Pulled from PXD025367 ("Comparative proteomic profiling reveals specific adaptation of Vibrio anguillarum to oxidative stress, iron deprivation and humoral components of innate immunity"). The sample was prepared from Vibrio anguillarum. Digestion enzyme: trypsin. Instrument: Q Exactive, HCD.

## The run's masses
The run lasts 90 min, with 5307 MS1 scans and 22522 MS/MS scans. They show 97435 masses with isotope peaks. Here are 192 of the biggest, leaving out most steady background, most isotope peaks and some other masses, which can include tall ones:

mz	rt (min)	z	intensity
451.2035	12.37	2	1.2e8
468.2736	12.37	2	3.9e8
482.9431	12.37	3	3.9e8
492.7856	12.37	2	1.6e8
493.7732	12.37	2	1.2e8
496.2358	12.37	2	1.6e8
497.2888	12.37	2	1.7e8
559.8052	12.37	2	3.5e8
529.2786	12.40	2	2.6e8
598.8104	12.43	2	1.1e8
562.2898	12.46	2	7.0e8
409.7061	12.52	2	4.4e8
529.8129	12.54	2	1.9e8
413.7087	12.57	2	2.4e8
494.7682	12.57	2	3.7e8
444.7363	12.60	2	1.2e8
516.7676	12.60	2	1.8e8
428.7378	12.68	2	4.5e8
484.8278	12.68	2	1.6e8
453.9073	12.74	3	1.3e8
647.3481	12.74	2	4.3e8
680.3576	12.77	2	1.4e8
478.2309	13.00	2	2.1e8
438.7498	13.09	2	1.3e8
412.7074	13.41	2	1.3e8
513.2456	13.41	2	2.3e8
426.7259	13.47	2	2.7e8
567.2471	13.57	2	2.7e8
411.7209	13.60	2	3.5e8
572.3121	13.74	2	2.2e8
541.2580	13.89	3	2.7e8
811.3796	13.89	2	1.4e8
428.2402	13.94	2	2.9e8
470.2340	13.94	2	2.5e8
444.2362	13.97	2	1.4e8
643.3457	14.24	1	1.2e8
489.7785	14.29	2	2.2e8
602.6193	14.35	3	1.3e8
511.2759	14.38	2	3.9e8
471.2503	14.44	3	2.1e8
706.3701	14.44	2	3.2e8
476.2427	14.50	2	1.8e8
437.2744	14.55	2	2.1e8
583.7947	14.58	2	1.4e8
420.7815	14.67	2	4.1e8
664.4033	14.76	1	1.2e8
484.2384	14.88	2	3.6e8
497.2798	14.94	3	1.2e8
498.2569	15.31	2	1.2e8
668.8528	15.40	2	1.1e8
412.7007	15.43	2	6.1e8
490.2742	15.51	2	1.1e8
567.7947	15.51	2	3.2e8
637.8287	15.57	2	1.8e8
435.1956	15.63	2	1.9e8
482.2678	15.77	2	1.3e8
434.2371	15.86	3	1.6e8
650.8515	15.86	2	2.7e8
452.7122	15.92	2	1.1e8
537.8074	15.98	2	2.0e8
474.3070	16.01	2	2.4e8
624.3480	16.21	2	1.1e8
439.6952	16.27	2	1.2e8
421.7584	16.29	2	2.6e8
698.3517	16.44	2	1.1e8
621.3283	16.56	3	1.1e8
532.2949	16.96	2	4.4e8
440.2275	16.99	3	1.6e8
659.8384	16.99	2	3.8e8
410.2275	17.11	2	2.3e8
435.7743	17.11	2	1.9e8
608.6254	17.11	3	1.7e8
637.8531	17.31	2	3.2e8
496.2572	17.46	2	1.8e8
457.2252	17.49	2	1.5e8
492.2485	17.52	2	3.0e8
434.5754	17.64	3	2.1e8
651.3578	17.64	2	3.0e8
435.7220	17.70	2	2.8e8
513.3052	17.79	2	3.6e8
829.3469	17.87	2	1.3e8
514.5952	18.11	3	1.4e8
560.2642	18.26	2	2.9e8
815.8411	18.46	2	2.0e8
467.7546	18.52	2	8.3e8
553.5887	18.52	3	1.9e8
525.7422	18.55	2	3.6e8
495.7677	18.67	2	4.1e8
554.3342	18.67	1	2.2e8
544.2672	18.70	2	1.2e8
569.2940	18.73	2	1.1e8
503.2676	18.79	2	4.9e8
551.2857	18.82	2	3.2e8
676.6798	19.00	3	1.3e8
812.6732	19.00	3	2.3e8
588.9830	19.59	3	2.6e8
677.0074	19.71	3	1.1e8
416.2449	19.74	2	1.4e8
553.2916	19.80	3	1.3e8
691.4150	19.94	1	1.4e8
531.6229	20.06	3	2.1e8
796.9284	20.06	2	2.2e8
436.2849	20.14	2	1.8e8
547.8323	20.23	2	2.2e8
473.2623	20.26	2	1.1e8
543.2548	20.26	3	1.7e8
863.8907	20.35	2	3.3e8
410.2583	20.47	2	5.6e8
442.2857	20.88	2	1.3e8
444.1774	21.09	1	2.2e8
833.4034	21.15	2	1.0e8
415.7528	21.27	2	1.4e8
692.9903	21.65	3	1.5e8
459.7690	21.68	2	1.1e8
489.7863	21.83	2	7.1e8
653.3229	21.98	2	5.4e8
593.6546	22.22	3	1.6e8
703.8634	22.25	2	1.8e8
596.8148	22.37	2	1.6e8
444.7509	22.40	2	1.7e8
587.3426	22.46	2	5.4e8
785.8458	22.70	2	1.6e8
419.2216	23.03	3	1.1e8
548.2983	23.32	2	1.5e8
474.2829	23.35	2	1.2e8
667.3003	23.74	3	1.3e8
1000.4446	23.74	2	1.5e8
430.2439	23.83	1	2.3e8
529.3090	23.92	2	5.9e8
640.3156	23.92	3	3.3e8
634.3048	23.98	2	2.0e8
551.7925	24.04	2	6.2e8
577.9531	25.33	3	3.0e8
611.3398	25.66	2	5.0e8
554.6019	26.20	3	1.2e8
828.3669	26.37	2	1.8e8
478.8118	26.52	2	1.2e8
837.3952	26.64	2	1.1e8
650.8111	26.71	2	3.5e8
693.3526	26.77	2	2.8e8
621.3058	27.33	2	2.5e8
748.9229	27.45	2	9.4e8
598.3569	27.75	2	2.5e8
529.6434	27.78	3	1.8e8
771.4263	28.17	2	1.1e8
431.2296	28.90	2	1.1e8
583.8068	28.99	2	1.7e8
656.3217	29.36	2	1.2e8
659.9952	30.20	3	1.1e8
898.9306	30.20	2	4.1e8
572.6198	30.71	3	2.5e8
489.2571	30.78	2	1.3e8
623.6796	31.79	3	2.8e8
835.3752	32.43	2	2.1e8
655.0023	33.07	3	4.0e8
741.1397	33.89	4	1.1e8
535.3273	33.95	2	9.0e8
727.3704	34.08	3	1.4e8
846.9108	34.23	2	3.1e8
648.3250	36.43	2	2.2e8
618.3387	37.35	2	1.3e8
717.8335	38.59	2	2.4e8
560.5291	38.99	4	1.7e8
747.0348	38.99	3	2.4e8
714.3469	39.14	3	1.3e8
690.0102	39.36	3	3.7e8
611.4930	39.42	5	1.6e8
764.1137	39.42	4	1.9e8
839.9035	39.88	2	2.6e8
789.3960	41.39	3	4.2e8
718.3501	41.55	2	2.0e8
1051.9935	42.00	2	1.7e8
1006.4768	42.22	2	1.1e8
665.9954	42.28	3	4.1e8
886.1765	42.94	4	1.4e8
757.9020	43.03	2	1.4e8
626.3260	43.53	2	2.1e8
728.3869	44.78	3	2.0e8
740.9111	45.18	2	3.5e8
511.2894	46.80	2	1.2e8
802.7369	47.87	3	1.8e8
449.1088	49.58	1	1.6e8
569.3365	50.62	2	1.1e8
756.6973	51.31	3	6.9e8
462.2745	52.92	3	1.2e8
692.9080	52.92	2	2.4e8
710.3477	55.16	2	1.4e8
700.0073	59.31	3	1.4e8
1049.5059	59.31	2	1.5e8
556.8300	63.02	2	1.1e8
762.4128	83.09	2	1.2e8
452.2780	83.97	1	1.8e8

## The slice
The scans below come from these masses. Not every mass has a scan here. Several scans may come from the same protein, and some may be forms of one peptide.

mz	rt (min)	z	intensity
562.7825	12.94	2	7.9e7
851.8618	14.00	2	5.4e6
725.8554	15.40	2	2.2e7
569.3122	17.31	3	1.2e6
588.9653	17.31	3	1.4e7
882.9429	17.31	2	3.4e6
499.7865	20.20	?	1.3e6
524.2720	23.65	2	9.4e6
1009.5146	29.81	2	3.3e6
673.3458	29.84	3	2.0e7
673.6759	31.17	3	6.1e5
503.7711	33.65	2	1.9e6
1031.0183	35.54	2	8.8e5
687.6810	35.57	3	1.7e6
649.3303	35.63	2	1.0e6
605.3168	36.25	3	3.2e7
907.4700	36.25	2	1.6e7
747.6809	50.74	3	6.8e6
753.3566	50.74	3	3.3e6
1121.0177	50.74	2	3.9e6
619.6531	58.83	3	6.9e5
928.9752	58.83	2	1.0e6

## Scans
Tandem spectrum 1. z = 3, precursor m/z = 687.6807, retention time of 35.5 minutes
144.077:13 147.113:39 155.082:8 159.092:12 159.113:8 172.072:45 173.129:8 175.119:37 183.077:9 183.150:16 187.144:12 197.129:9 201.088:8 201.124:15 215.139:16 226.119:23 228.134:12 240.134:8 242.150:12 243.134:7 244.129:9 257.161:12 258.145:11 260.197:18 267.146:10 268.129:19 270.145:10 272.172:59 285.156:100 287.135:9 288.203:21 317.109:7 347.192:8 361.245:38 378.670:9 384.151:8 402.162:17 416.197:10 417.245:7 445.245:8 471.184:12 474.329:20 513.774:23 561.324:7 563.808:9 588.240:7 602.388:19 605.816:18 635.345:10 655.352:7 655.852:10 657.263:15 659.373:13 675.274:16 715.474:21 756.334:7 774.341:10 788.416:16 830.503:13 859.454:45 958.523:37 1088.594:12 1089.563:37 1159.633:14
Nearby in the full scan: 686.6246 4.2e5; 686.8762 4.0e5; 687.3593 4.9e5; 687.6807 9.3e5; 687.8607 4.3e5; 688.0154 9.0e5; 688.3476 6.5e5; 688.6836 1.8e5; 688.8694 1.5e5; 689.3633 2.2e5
Putative IDs:
#1 [Carbamyl]-DKDWSVQAGSNDLQITLK 80%
Fragment annotation: 147.113 y1, 260.197 y2, 361.245 y3, 474.329 y4, 602.388 y5, 715.474 y6, 830.503 y7, 1088.594 y10, 1159.633 y11, 287.135 b2, 402.162 b3, 588.240 b4, 675.274 b5, 774.341 b6, 635.345 y12-H2O²⁺, 384.151 b3-H2O, 657.263 b5-H2O, 756.334 b6-H2O, 378.670 b6-H2O²⁺, 317.109 internal-SND, 159.092 Imm-W

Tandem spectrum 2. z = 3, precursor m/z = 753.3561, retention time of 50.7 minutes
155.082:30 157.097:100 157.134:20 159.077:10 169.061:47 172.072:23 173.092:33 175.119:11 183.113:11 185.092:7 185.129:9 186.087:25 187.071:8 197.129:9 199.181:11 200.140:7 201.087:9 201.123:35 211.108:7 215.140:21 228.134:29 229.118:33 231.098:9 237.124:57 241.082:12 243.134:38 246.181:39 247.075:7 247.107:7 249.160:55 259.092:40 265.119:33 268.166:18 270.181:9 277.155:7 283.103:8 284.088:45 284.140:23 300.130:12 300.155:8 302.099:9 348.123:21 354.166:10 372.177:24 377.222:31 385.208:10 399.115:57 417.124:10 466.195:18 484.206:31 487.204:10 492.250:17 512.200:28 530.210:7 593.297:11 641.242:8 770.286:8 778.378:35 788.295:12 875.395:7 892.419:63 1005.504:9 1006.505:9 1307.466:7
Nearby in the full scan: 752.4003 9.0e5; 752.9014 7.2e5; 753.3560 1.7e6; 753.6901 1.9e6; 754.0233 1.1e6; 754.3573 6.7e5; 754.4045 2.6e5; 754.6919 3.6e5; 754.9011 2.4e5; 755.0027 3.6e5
Putative IDs:
#1 EGDDIEELATYINGQTDM[Oxidation]VK as its M+1 isotope 60%
#2 EGDDIEELATYIN[Deamidated]GQTDM[Oxidation]VK 10%
The 1 Da shift has two readings: isotope or deamidation.
Fragment annotation for the first candidate: 246.181 y2, 187.071 b2, 302.099 b3, 417.124 b4, 530.210 b5, 788.295 b7, 169.061 b2-H2O, 284.088 b3-H2O, 399.115 b4-H2O, 512.200 b5-H2O, 641.242 b6-H2O, 770.286 b7-H2O, 159.077 a2, 300.130 internal-NGQ, 354.166 internal-IEE-H2O, 372.177 internal-IEE, 487.204 internal-DIEE

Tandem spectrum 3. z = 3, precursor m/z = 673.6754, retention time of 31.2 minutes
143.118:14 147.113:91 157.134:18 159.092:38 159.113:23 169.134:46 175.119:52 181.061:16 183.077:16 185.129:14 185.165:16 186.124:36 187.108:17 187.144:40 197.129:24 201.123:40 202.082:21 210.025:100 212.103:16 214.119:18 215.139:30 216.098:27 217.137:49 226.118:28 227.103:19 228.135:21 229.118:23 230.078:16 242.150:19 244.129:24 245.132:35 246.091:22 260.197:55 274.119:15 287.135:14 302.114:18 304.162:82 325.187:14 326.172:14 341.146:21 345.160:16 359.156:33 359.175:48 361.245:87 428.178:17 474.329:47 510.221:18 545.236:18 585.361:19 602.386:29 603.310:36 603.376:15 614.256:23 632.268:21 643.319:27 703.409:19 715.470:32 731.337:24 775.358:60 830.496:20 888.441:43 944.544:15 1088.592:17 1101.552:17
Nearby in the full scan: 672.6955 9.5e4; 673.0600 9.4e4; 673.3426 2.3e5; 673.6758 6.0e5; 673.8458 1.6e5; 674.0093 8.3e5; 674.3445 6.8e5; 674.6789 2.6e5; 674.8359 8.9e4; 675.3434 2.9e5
Putative IDs:
#1 DKDWSVQ[Deamidated]AGSNDLQITLK 75%
#2 DKDWSVQAGSNDLQITLK as its M+1 isotope 10%
The 1 Da shift has two readings: isotope or deamidation.
Fragment annotation for the first candidate: 147.113 y1, 260.197 y2, 361.245 y3, 474.329 y4, 602.386 y5, 715.470 y6, 830.496 y7, 944.544 y8, 1088.592 y10, 888.441 y16²⁺, 244.129 b2, 359.156 b3, 545.236 b4, 632.268 b5, 731.337 b6, 585.361 y5-NH3, 226.118 b2-H2O, 227.103 b2-NH3, 341.146 b3-H2O, 614.256 b5-H2O, 216.098 internal-AGS, 159.092 Imm-W

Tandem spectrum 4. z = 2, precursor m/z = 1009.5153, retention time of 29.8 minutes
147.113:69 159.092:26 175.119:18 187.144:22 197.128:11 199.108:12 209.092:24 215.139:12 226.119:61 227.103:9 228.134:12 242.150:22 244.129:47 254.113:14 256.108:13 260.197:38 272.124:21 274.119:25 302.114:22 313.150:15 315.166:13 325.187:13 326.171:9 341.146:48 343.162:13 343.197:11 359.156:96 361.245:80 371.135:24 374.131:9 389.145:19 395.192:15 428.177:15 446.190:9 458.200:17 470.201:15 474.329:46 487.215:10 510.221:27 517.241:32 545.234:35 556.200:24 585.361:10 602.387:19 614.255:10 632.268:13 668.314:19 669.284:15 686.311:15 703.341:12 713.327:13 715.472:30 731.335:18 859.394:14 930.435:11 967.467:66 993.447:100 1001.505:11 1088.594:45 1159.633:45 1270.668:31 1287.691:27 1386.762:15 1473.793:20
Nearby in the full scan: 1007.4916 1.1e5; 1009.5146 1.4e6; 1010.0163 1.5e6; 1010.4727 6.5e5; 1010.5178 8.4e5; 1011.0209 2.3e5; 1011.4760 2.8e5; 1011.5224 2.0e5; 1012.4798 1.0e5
Putative IDs:
#1 DKDWSVQAGSNDLQITLK 99%
Fragment annotation: 147.113 y1, 260.197 y2, 361.245 y3, 474.329 y4, 602.387 y5, 715.472 y6, 1088.594 y10, 1159.633 y11, 1287.691 y12, 1386.762 y13, 1473.793 y14, 244.129 b2, 359.156 b3, 545.234 b4, 632.268 b5, 731.335 b6, 859.394 b7, 930.435 b8, 585.361 y5-NH3, 1270.668 y12-NH3, 226.119 b2-H2O, 227.103 b2-NH3, 341.146 b3-H2O, 614.255 b5-H2O, 713.327 b6-H2O, 517.241 a4, 703.341 a6, 187.144 internal-IT-CO, 197.128 internal-IT-H2O, 215.139 internal-IT, 228.134 internal-VQ, 242.150 internal-LQ, 256.108 internal-WS-H2O, 274.119 internal-WS, 302.114 internal-DW, 315.166 internal-SVQ, 325.187 internal-QIT-H2O, 343.162 internal-NDL, 343.197 internal-QIT, 371.135 internal-DWS-H2O, 374.131 internal-GSND, 389.145 internal-DWS, 159.092 Imm-W

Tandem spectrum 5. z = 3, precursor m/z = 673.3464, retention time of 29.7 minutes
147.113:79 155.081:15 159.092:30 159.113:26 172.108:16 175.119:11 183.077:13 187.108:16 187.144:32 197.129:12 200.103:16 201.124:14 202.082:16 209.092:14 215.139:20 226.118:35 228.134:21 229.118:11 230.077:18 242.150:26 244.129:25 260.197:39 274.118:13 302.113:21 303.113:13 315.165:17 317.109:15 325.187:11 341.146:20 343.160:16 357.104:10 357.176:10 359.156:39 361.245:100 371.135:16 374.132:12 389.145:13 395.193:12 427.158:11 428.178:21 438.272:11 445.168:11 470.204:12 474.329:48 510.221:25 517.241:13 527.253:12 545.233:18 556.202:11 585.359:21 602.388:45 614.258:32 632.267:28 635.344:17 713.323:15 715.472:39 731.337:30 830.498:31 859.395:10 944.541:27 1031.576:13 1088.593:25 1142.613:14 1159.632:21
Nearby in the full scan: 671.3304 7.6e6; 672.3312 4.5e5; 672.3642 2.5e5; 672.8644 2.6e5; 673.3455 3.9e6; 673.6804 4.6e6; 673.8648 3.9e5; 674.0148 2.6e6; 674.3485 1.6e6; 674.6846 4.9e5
Same neutral mass as scan 4, in a different charge state and at about the same time. Shared peaks include that scan's y1, y2, y3, y4, y5, y6, y10 and y11.
Putative IDs:
#1 DKDWSVQAGSNDLQITLK 99%
Fragment annotation: 147.113 y1, 260.197 y2, 361.245 y3, 474.329 y4, 602.388 y5, 715.472 y6, 830.498 y7, 944.541 y8, 1031.576 y9, 1088.593 y10, 1159.632 y11, 244.129 b2, 359.156 b3, 545.233 b4, 632.267 b5, 731.337 b6, 859.395 b7, 585.359 y5-NH3, 1142.613 y11-NH3, 635.344 y12-H2O²⁺, 226.118 b2-H2O, 341.146 b3-H2O, 614.258 b5-H2O, 713.323 b6-H2O, 517.241 a4, 159.113 internal-SV-CO, 172.108 internal-QA-CO, 187.108 internal-SV, 187.144 internal-IT-CO, 197.129 internal-IT-H2O, 200.103 internal-QA, 201.124 internal-DL-CO, 202.082 internal-SN, 215.139 internal-IT, 228.134 internal-VQ, 229.118 internal-DL, 230.077 internal-ND, 242.150 internal-LQ, 274.118 internal-WS, 302.113 internal-DW, 315.165 internal-SVQ, 317.109 internal-SND, 343.160 internal-NDL, 357.176 internal-DLQ, 371.135 internal-DWS-H2O, 374.132 internal-GSND, 389.145 internal-DWS, 159.092 Imm-W

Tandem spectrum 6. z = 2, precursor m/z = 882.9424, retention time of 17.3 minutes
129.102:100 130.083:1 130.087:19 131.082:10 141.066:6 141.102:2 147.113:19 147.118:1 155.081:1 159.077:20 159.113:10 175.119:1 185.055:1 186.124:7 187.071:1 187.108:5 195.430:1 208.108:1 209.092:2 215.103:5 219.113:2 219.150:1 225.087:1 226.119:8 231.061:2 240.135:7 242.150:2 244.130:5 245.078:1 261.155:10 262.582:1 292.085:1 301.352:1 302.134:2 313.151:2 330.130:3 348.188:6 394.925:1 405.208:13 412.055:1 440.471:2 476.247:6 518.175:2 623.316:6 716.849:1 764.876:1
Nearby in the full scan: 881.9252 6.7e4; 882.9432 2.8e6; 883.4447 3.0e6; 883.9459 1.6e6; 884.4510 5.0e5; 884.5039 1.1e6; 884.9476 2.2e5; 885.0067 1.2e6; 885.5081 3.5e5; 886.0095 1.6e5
Putative IDs:
#1 ASVDDEGKLQVFAGSNK 90%
Fragment annotation: 147.113 y1, 261.155 y2, 348.188 y3, 405.208 y4, 476.247 y5, 623.316 y6, 159.077 b2, 129.102 y1-H2O, 130.087 y1-NH3, 244.130 y2-NH3, 141.066 b2-H2O, 240.135 b3-H2O, 131.082 a2, 159.113 internal-SV-CO, 186.124 internal-GK, 187.071 internal-EG, 187.108 internal-SV, 215.103 internal-VD, 219.113 internal-FA, 231.061 internal-DD, 242.150 internal-LQ, 245.078 internal-DE, 302.134 internal-SVD, 330.130 internal-VDD

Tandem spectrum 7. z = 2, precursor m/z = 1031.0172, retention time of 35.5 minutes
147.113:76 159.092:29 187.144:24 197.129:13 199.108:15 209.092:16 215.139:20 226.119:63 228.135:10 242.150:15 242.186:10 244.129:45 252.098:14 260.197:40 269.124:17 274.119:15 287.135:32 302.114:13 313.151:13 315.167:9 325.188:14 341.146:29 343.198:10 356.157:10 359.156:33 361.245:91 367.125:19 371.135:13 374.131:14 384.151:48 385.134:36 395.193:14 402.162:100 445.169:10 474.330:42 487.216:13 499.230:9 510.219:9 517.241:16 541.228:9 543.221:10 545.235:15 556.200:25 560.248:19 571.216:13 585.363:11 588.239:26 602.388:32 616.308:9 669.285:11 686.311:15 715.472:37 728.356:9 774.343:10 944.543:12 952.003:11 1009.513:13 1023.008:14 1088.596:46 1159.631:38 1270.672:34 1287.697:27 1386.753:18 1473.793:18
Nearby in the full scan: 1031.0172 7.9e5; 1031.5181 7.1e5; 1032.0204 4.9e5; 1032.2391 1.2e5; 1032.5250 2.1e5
Relative to scan 5, this peptide measures about 43.00 Da heavier. Recurring here: scan 5's y2, y3, y4, y5, y6, y8, y10 and y11. Moved by the same mass: that scan's b2 to 287.135, b3 to 402.162, b4 to 588.239, b6 to 774.343.
Putative IDs:
#1 [Carbamyl]-DKDWSVQAGSNDLQITLK 85%
Fragment annotation: 147.113 y1, 260.197 y2, 361.245 y3, 474.330 y4, 602.388 y5, 715.472 y6, 944.543 y8, 1088.596 y10, 1159.631 y11, 1287.697 y12, 1386.753 y13, 1473.793 y14, 952.003 y17²⁺, 287.135 b2, 402.162 b3, 588.239 b4, 774.343 b6, 242.186 y2-H2O, 585.363 y5-NH3, 1270.672 y12-NH3, 269.124 b2-H2O, 384.151 b3-H2O, 385.134 b3-NH3, 571.216 b4-NH3, 560.248 a4, 187.144 internal-IT-CO, 197.129 internal-IT-H2O, 215.139 internal-IT, 228.135 internal-VQ, 242.150 internal-LQ, 244.129 internal-KD, 274.119 internal-WS, 302.114 internal-DW, 315.167 internal-SVQ, 325.188 internal-QIT-H2O, 343.198 internal-QIT, 374.131 internal-GSND, 517.241 internal-KDWS, 159.092 Imm-W

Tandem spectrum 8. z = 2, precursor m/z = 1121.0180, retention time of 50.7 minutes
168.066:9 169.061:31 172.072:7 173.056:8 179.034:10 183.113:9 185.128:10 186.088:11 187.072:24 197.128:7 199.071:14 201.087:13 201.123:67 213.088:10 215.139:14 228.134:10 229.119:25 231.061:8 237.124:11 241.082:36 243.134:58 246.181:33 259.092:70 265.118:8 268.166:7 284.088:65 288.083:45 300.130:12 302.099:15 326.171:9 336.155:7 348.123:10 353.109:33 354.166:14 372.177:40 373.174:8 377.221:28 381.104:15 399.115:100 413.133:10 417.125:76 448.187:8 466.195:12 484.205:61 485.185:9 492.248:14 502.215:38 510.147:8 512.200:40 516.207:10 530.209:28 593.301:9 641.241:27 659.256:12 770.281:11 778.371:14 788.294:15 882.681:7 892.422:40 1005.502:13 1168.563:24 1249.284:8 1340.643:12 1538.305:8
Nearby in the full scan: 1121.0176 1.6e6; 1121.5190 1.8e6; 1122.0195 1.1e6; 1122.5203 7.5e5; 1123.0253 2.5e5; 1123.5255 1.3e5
Putative IDs:
#1 EGDDIEELATYINGQTDMVK 99%
Fragment annotation: 246.181 y2, 377.221 y3, 492.248 y4, 593.301 y5, 778.371 y7, 892.422 y8, 1005.502 y9, 1168.563 y10, 1340.643 y12, 187.072 b2, 302.099 b3, 417.125 b4, 530.209 b5, 659.256 b6, 788.294 b7, 169.061 b2-H2O, 284.088 b3-H2O, 399.115 b4-H2O, 512.200 b5-H2O, 641.241 b6-H2O, 770.281 b7-H2O, 502.215 a5, 172.072 internal-NG, 173.056 internal-GD, 185.128 internal-LA, 186.088 internal-GQ, 201.123 internal-DI-CO, 215.139 internal-IE-CO, 228.134 internal-IN, 229.119 internal-DI, 231.061 internal-DD, 237.124 internal-TY-CO, 241.082 internal-EE-H2O, 243.134 internal-IE, 259.092 internal-EE, 265.118 internal-TY, 288.083 internal-GDD, 300.130 internal-NGQ, 336.155 internal-ATY, 348.123 internal-TDM, 354.166 internal-IEE-H2O, 372.177 internal-IEE

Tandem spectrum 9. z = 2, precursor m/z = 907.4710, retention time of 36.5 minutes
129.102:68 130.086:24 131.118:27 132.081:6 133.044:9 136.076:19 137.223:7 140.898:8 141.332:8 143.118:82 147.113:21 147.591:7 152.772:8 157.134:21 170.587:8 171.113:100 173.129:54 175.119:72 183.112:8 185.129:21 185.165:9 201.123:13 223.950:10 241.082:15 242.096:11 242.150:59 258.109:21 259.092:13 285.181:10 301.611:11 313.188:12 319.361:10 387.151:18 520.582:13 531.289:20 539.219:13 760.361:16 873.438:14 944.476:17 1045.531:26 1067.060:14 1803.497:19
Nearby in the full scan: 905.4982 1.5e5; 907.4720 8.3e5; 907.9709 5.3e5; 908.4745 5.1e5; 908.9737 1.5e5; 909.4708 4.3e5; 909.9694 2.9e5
Putative IDs:
#1 VAIQEEVTALNDELNR 90%
Fragment annotation: 175.119 y1, 531.289 y4, 760.361 y6, 873.438 y7, 944.476 y8, 1045.531 y9, 171.113 b2, 143.118 a2, 313.188 internal-AIQ, 387.151 internal-QEE

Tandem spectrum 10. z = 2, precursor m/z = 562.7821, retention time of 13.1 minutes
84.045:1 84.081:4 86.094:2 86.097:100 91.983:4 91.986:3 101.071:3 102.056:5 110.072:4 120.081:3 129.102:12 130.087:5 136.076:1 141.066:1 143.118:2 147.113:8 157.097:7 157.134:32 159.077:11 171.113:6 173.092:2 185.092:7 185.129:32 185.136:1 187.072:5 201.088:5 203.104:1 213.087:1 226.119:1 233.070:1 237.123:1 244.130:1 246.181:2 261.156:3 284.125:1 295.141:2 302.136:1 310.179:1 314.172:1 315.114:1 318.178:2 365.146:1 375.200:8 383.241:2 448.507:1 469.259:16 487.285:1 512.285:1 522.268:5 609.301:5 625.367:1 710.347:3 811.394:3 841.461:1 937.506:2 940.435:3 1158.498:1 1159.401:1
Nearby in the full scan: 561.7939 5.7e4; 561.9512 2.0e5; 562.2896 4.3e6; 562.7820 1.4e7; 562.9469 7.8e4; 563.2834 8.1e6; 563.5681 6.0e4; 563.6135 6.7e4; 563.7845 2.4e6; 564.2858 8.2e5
Putative IDs:
#1 IAETTSFGGNK 99%
Fragment annotation: 147.113 y1, 261.156 y2, 318.178 y3, 375.200 y4, 522.268 y5, 609.301 y6, 710.347 y7, 811.394 y8, 940.435 y9, 185.129 b2, 314.172 b3, 129.102 y1-H2O, 130.087 y1-NH3, 244.130 y2-NH3, 157.134 a2, 173.092 internal-AE-CO, 185.092 internal-TT-H2O, 201.088 internal-AE, 203.104 internal-TT, 284.125 internal-AET-H2O, 302.136 internal-AET, 84.045 Imm-E-H2O, 84.081 Imm-K-NH3, 86.097 Imm-L/I, 102.056 Imm-E, 120.081 Imm-F

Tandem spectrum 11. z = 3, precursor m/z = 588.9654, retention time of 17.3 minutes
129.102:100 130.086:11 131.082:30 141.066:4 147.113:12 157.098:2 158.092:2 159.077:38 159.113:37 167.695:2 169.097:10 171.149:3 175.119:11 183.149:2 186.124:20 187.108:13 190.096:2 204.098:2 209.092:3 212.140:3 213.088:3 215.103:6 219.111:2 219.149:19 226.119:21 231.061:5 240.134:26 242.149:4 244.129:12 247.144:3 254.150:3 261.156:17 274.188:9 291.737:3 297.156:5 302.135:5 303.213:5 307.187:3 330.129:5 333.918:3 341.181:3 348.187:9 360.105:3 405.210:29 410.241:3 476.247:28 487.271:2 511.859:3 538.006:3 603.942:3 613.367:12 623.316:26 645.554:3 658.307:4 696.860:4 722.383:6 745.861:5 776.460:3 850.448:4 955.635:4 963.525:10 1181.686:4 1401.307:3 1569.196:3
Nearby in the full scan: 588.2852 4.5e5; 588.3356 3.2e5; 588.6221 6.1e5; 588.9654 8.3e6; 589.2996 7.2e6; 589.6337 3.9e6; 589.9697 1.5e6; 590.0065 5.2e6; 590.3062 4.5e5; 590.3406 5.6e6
Same neutral mass as scan 6, at another charge and at about the same time. The peaks in common include scan 6's b2, y1, y2, y3, y4, y5 and y6.
Putative IDs:
#1 ASVDDEGKLQVFAGSNK 99%
Fragment annotation: 147.113 y1, 261.156 y2, 131.082 y2²⁺, 348.187 y3, 405.210 y4, 476.247 y5, 623.316 y6, 722.383 y7, 850.448 y8, 963.525 y9, 696.860 y13²⁺, 159.077 b2, 129.102 y1-H2O, 130.086 y1-NH3, 244.129 y2-NH3, 745.861 y14-NH3²⁺, 141.066 b2-H2O, 240.134 b3-H2O, 159.113 internal-SV-CO, 169.097 internal-SV-H2O, 186.124 internal-GK, 187.108 internal-SV, 215.103 internal-VD, 219.111 internal-FA, 219.149 internal-VF-CO, 231.061 internal-DD, 242.149 internal-LQ, 247.144 internal-VF, 302.135 internal-SVD, 330.129 internal-VDD, 360.105 internal-DDE

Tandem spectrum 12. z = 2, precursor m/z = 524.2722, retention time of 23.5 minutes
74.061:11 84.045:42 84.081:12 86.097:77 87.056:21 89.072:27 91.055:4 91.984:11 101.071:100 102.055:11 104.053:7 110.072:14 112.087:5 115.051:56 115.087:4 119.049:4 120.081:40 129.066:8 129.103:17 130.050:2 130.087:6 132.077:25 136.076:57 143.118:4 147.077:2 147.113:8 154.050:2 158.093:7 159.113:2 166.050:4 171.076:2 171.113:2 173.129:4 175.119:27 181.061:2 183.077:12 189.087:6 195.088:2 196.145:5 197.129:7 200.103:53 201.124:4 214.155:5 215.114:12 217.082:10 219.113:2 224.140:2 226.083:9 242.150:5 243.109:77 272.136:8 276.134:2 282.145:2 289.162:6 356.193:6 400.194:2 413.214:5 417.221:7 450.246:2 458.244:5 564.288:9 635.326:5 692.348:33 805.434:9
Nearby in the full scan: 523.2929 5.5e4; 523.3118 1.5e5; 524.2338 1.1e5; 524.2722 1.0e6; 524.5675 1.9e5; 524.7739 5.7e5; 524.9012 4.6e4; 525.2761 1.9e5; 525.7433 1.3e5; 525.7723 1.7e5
Putative IDs:
#1 [Carbamyl]-AQLGAFQNR 85%
Fragment annotation: 175.119 y1, 289.162 y2, 417.221 y3, 564.288 y4, 635.326 y5, 692.348 y6, 805.434 y7, 115.051 b1, 243.109 b2, 356.193 b3, 413.214 b4, 158.093 y1-NH3, 272.136 y2-NH3, 400.194 y3-NH3, 226.083 b2-NH3, 87.056 a1, 215.114 a2, 129.066 internal-GA, 143.118 internal-LG-CO, 171.113 internal-LG, 214.155 internal-QL-CO, 219.113 internal-AF, 242.150 internal-QL, 276.134 internal-FQ, 84.045 Imm-Q-NH3, 86.097 Imm-L/I, 101.071 Imm-Q, 112.087 Imm-R-NH3, 120.081 Imm-F

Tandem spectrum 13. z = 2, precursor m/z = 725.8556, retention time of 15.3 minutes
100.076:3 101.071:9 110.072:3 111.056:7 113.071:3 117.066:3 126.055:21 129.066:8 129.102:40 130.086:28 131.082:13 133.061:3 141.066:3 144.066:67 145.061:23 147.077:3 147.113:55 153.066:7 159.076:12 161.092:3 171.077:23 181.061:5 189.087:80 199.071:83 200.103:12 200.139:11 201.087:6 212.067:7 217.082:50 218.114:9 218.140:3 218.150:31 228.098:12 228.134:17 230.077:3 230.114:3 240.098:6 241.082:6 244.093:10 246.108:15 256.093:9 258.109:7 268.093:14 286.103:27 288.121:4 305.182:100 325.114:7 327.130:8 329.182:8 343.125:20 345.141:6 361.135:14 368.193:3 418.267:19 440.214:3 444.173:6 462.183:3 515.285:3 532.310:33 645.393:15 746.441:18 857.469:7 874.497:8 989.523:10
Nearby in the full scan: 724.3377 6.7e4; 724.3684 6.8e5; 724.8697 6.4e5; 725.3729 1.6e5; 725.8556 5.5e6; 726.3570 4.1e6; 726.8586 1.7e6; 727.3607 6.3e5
Putative IDs:
#1 DTSGTDQTINISAK 99%
Fragment annotation: 147.113 y1, 218.150 y2, 305.182 y3, 418.267 y4, 532.310 y5, 645.393 y6, 746.441 y7, 874.497 y8, 989.523 y9, 217.082 b2, 361.135 b4, 462.183 b5, 129.102 y1-H2O, 130.086 y1-NH3, 200.139 y2-H2O, 515.285 y5-NH3, 857.469 y8-NH3, 199.071 b2-H2O, 286.103 b3-H2O, 343.125 b4-H2O, 444.173 b5-H2O, 189.087 a2, 117.066 internal-SG-CO, 131.082 internal-GT-CO, 141.066 internal-GT-H2O, 145.061 internal-SG, 159.076 internal-GT, 228.098 internal-TSG-H2O, 228.134 internal-IN, 230.114 internal-QT, 244.093 internal-DQ, 246.108 internal-TSG, 327.130 internal-TDQ-H2O, 329.182 internal-TIN, 345.141 internal-TDQ, 101.071 Imm-Q

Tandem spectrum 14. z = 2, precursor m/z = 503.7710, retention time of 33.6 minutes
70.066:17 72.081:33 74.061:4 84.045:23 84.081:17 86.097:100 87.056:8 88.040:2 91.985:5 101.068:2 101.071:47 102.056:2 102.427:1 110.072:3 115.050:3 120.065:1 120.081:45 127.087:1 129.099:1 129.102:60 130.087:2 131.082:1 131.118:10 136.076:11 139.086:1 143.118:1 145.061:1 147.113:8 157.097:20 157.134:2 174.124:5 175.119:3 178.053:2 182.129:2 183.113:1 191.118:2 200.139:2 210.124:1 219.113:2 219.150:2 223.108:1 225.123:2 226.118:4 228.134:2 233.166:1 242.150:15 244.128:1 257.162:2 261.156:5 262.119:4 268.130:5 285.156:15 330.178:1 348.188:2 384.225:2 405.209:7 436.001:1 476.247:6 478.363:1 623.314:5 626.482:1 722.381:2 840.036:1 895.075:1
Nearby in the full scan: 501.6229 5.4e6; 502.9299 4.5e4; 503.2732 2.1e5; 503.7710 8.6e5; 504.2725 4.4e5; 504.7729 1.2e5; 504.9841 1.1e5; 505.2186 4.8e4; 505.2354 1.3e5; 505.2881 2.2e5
Compared with scan 6, this peptide measures about 758.34 Da lighter. The peaks in common include scan 6's y1, y2, y3, y4, y5 and y6.
Putative IDs:
#1 [Carbamyl]-LQVFAGSNK 90%
Fragment annotation: 147.113 y1, 261.156 y2, 348.188 y3, 405.209 y4, 476.247 y5, 623.314 y6, 722.381 y7, 157.097 b1, 285.156 b2, 384.225 b3, 130.087 y1-NH3, 244.128 y2-NH3, 330.178 y3-H2O, 268.130 b2-NH3, 129.102 a1, 257.162 a2, 145.061 internal-GS, 191.118 internal-FA-CO, 200.139 internal-QV-CO, 219.113 internal-FA, 228.134 internal-QV, 72.081 Imm-V, 84.045 Imm-Q-NH3, 84.081 Imm-K-NH3, 86.097 Imm-L/I, 87.056 Imm-N, 101.071 Imm-Q, 120.081 Imm-F

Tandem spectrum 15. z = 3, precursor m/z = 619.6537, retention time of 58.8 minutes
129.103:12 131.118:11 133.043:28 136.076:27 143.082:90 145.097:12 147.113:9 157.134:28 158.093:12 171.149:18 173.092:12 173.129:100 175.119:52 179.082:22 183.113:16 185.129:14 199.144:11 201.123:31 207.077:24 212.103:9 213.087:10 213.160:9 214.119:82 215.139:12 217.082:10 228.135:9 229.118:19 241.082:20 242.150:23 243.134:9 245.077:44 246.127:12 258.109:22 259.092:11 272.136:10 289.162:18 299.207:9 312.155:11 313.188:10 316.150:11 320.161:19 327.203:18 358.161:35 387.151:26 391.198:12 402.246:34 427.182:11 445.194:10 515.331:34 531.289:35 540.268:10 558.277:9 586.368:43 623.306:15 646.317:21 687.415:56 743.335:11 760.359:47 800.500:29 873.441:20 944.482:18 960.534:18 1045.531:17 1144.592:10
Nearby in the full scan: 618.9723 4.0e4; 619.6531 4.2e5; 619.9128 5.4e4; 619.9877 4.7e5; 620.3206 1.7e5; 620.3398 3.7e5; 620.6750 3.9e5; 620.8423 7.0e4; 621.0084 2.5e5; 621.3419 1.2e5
Relative to scan 9, the neutral mass is about 43.01 Da heavier. The peaks in common include scan 9's y1, y4, y6, y7, y8 and y9. Moved by the same mass: scan 9's b2 to 214.119.
Putative IDs:
#1 [Carbamyl]-VAIQEEVTALNDELNR 90%
Fragment annotation: 175.119 y1, 289.162 y2, 402.246 y3, 531.289 y4, 646.317 y5, 760.359 y6, 873.441 y7, 944.482 y8, 1045.531 y9, 1144.592 y10, 143.082 b1, 214.119 b2, 327.203 b3, 158.093 y1-NH3, 272.136 y2-NH3, 743.335 y6-NH3, 299.207 a3, 313.188 internal-AIQ, 358.161 internal-EEV, 387.151 internal-QEE

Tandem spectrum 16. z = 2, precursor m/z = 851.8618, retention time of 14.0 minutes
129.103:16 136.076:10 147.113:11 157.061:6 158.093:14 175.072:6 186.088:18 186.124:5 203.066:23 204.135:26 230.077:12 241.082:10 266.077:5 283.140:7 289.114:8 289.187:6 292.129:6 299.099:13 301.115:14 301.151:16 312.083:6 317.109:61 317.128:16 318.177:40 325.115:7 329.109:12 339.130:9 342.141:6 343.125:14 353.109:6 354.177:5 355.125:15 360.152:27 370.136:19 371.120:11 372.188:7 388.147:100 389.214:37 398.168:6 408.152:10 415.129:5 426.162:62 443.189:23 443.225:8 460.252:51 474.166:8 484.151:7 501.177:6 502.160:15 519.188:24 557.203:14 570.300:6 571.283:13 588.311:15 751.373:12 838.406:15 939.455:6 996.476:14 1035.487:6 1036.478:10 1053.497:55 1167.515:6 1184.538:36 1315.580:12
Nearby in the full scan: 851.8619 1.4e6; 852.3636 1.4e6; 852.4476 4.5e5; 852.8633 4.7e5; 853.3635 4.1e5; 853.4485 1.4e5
Putative IDs:
#1 SDNAMMGGTSYQAANGK 99%
Fragment annotation: 147.113 y1, 204.135 y2, 318.177 y3, 389.214 y4, 460.252 y5, 588.311 y6, 751.373 y7, 838.406 y8, 939.455 y9, 996.476 y10, 1053.497 y11, 1184.538 y12, 1315.580 y13, 203.066 b2, 317.109 b3, 388.147 b4, 519.188 b5, 129.103 y1-H2O, 186.124 y2-H2O, 301.151 y3-NH3, 372.188 y4-NH3, 443.225 y5-NH3, 571.283 y6-NH3, 1035.487 y11-H2O, 1036.478 y11-NH3, 1167.515 y12-NH3, 299.099 b3-H2O, 370.136 b4-H2O, 371.120 b4-NH3, 501.177 b5-H2O, 502.160 b5-NH3, 175.072 a2, 289.114 a3, 360.152 a4, 158.093 internal-NA-CO, 186.088 internal-NA, 230.077 internal-DN, 292.129 internal-YQ, 301.115 internal-DNA, 317.128 internal-NAM, 136.076 Imm-Y

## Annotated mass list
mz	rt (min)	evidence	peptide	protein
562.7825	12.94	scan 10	IAETTSFGGNK	flaD (or a close relative)
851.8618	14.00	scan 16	SDNAMMGGTSYQAANGK	flaD
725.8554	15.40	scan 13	DTSGTDQTINISAK	flaD
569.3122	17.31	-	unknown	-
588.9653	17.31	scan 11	ASVDDEGKLQVFAGSNK	flaD
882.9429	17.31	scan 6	ASVDDEGKLQVFAGSNK	flaD
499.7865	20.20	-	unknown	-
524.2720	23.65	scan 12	[Carbamyl]-AQLGAFQNR	flaD (or a close relative)
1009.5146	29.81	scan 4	DKDWSVQAGSNDLQITLK	flaD
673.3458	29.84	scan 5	DKDWSVQAGSNDLQITLK	flaD
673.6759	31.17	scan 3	DKDWSVQ[Deamidated]AGSNDLQITLK (uncertain)	flaD
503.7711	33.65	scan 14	[Carbamyl]-LQVFAGSNK	flaD
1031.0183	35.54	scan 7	[Carbamyl]-DKDWSVQAGSNDLQITLK	flaD
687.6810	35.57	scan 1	[Carbamyl]-DKDWSVQAGSNDLQITLK (uncertain)	flaD, if the peptide is right
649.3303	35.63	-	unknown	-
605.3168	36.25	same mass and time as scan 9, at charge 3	VAIQEEVTALNDELNR	flaD
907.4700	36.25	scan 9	VAIQEEVTALNDELNR	flaD
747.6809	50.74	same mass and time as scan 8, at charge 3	EGDDIEELATYINGQTDMVK	flaD
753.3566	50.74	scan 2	EGDDIEELATYINGQTDM[Oxidation]VK as its M+1 isotope (uncertain)	flaD, if the peptide is right
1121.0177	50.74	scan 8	EGDDIEELATYINGQTDMVK	flaD
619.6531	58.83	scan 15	[Carbamyl]-VAIQEEVTALNDELNR	flaD
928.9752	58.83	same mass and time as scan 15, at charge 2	[Carbamyl]-VAIQEEVTALNDELNR	flaD

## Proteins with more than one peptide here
- Scans 3, 4, 5, 6, 7, 8, 9, 10, 11, 12, 13, 14, 15 and 16: 9 peptides of Flagellin D (flaD, Q56571). These scans cover residues 110-136, 166-251 and 306-314 of its 377 residues. 2 of the peptides could also come from a close relative. Scans 1 and 2 may belong here too.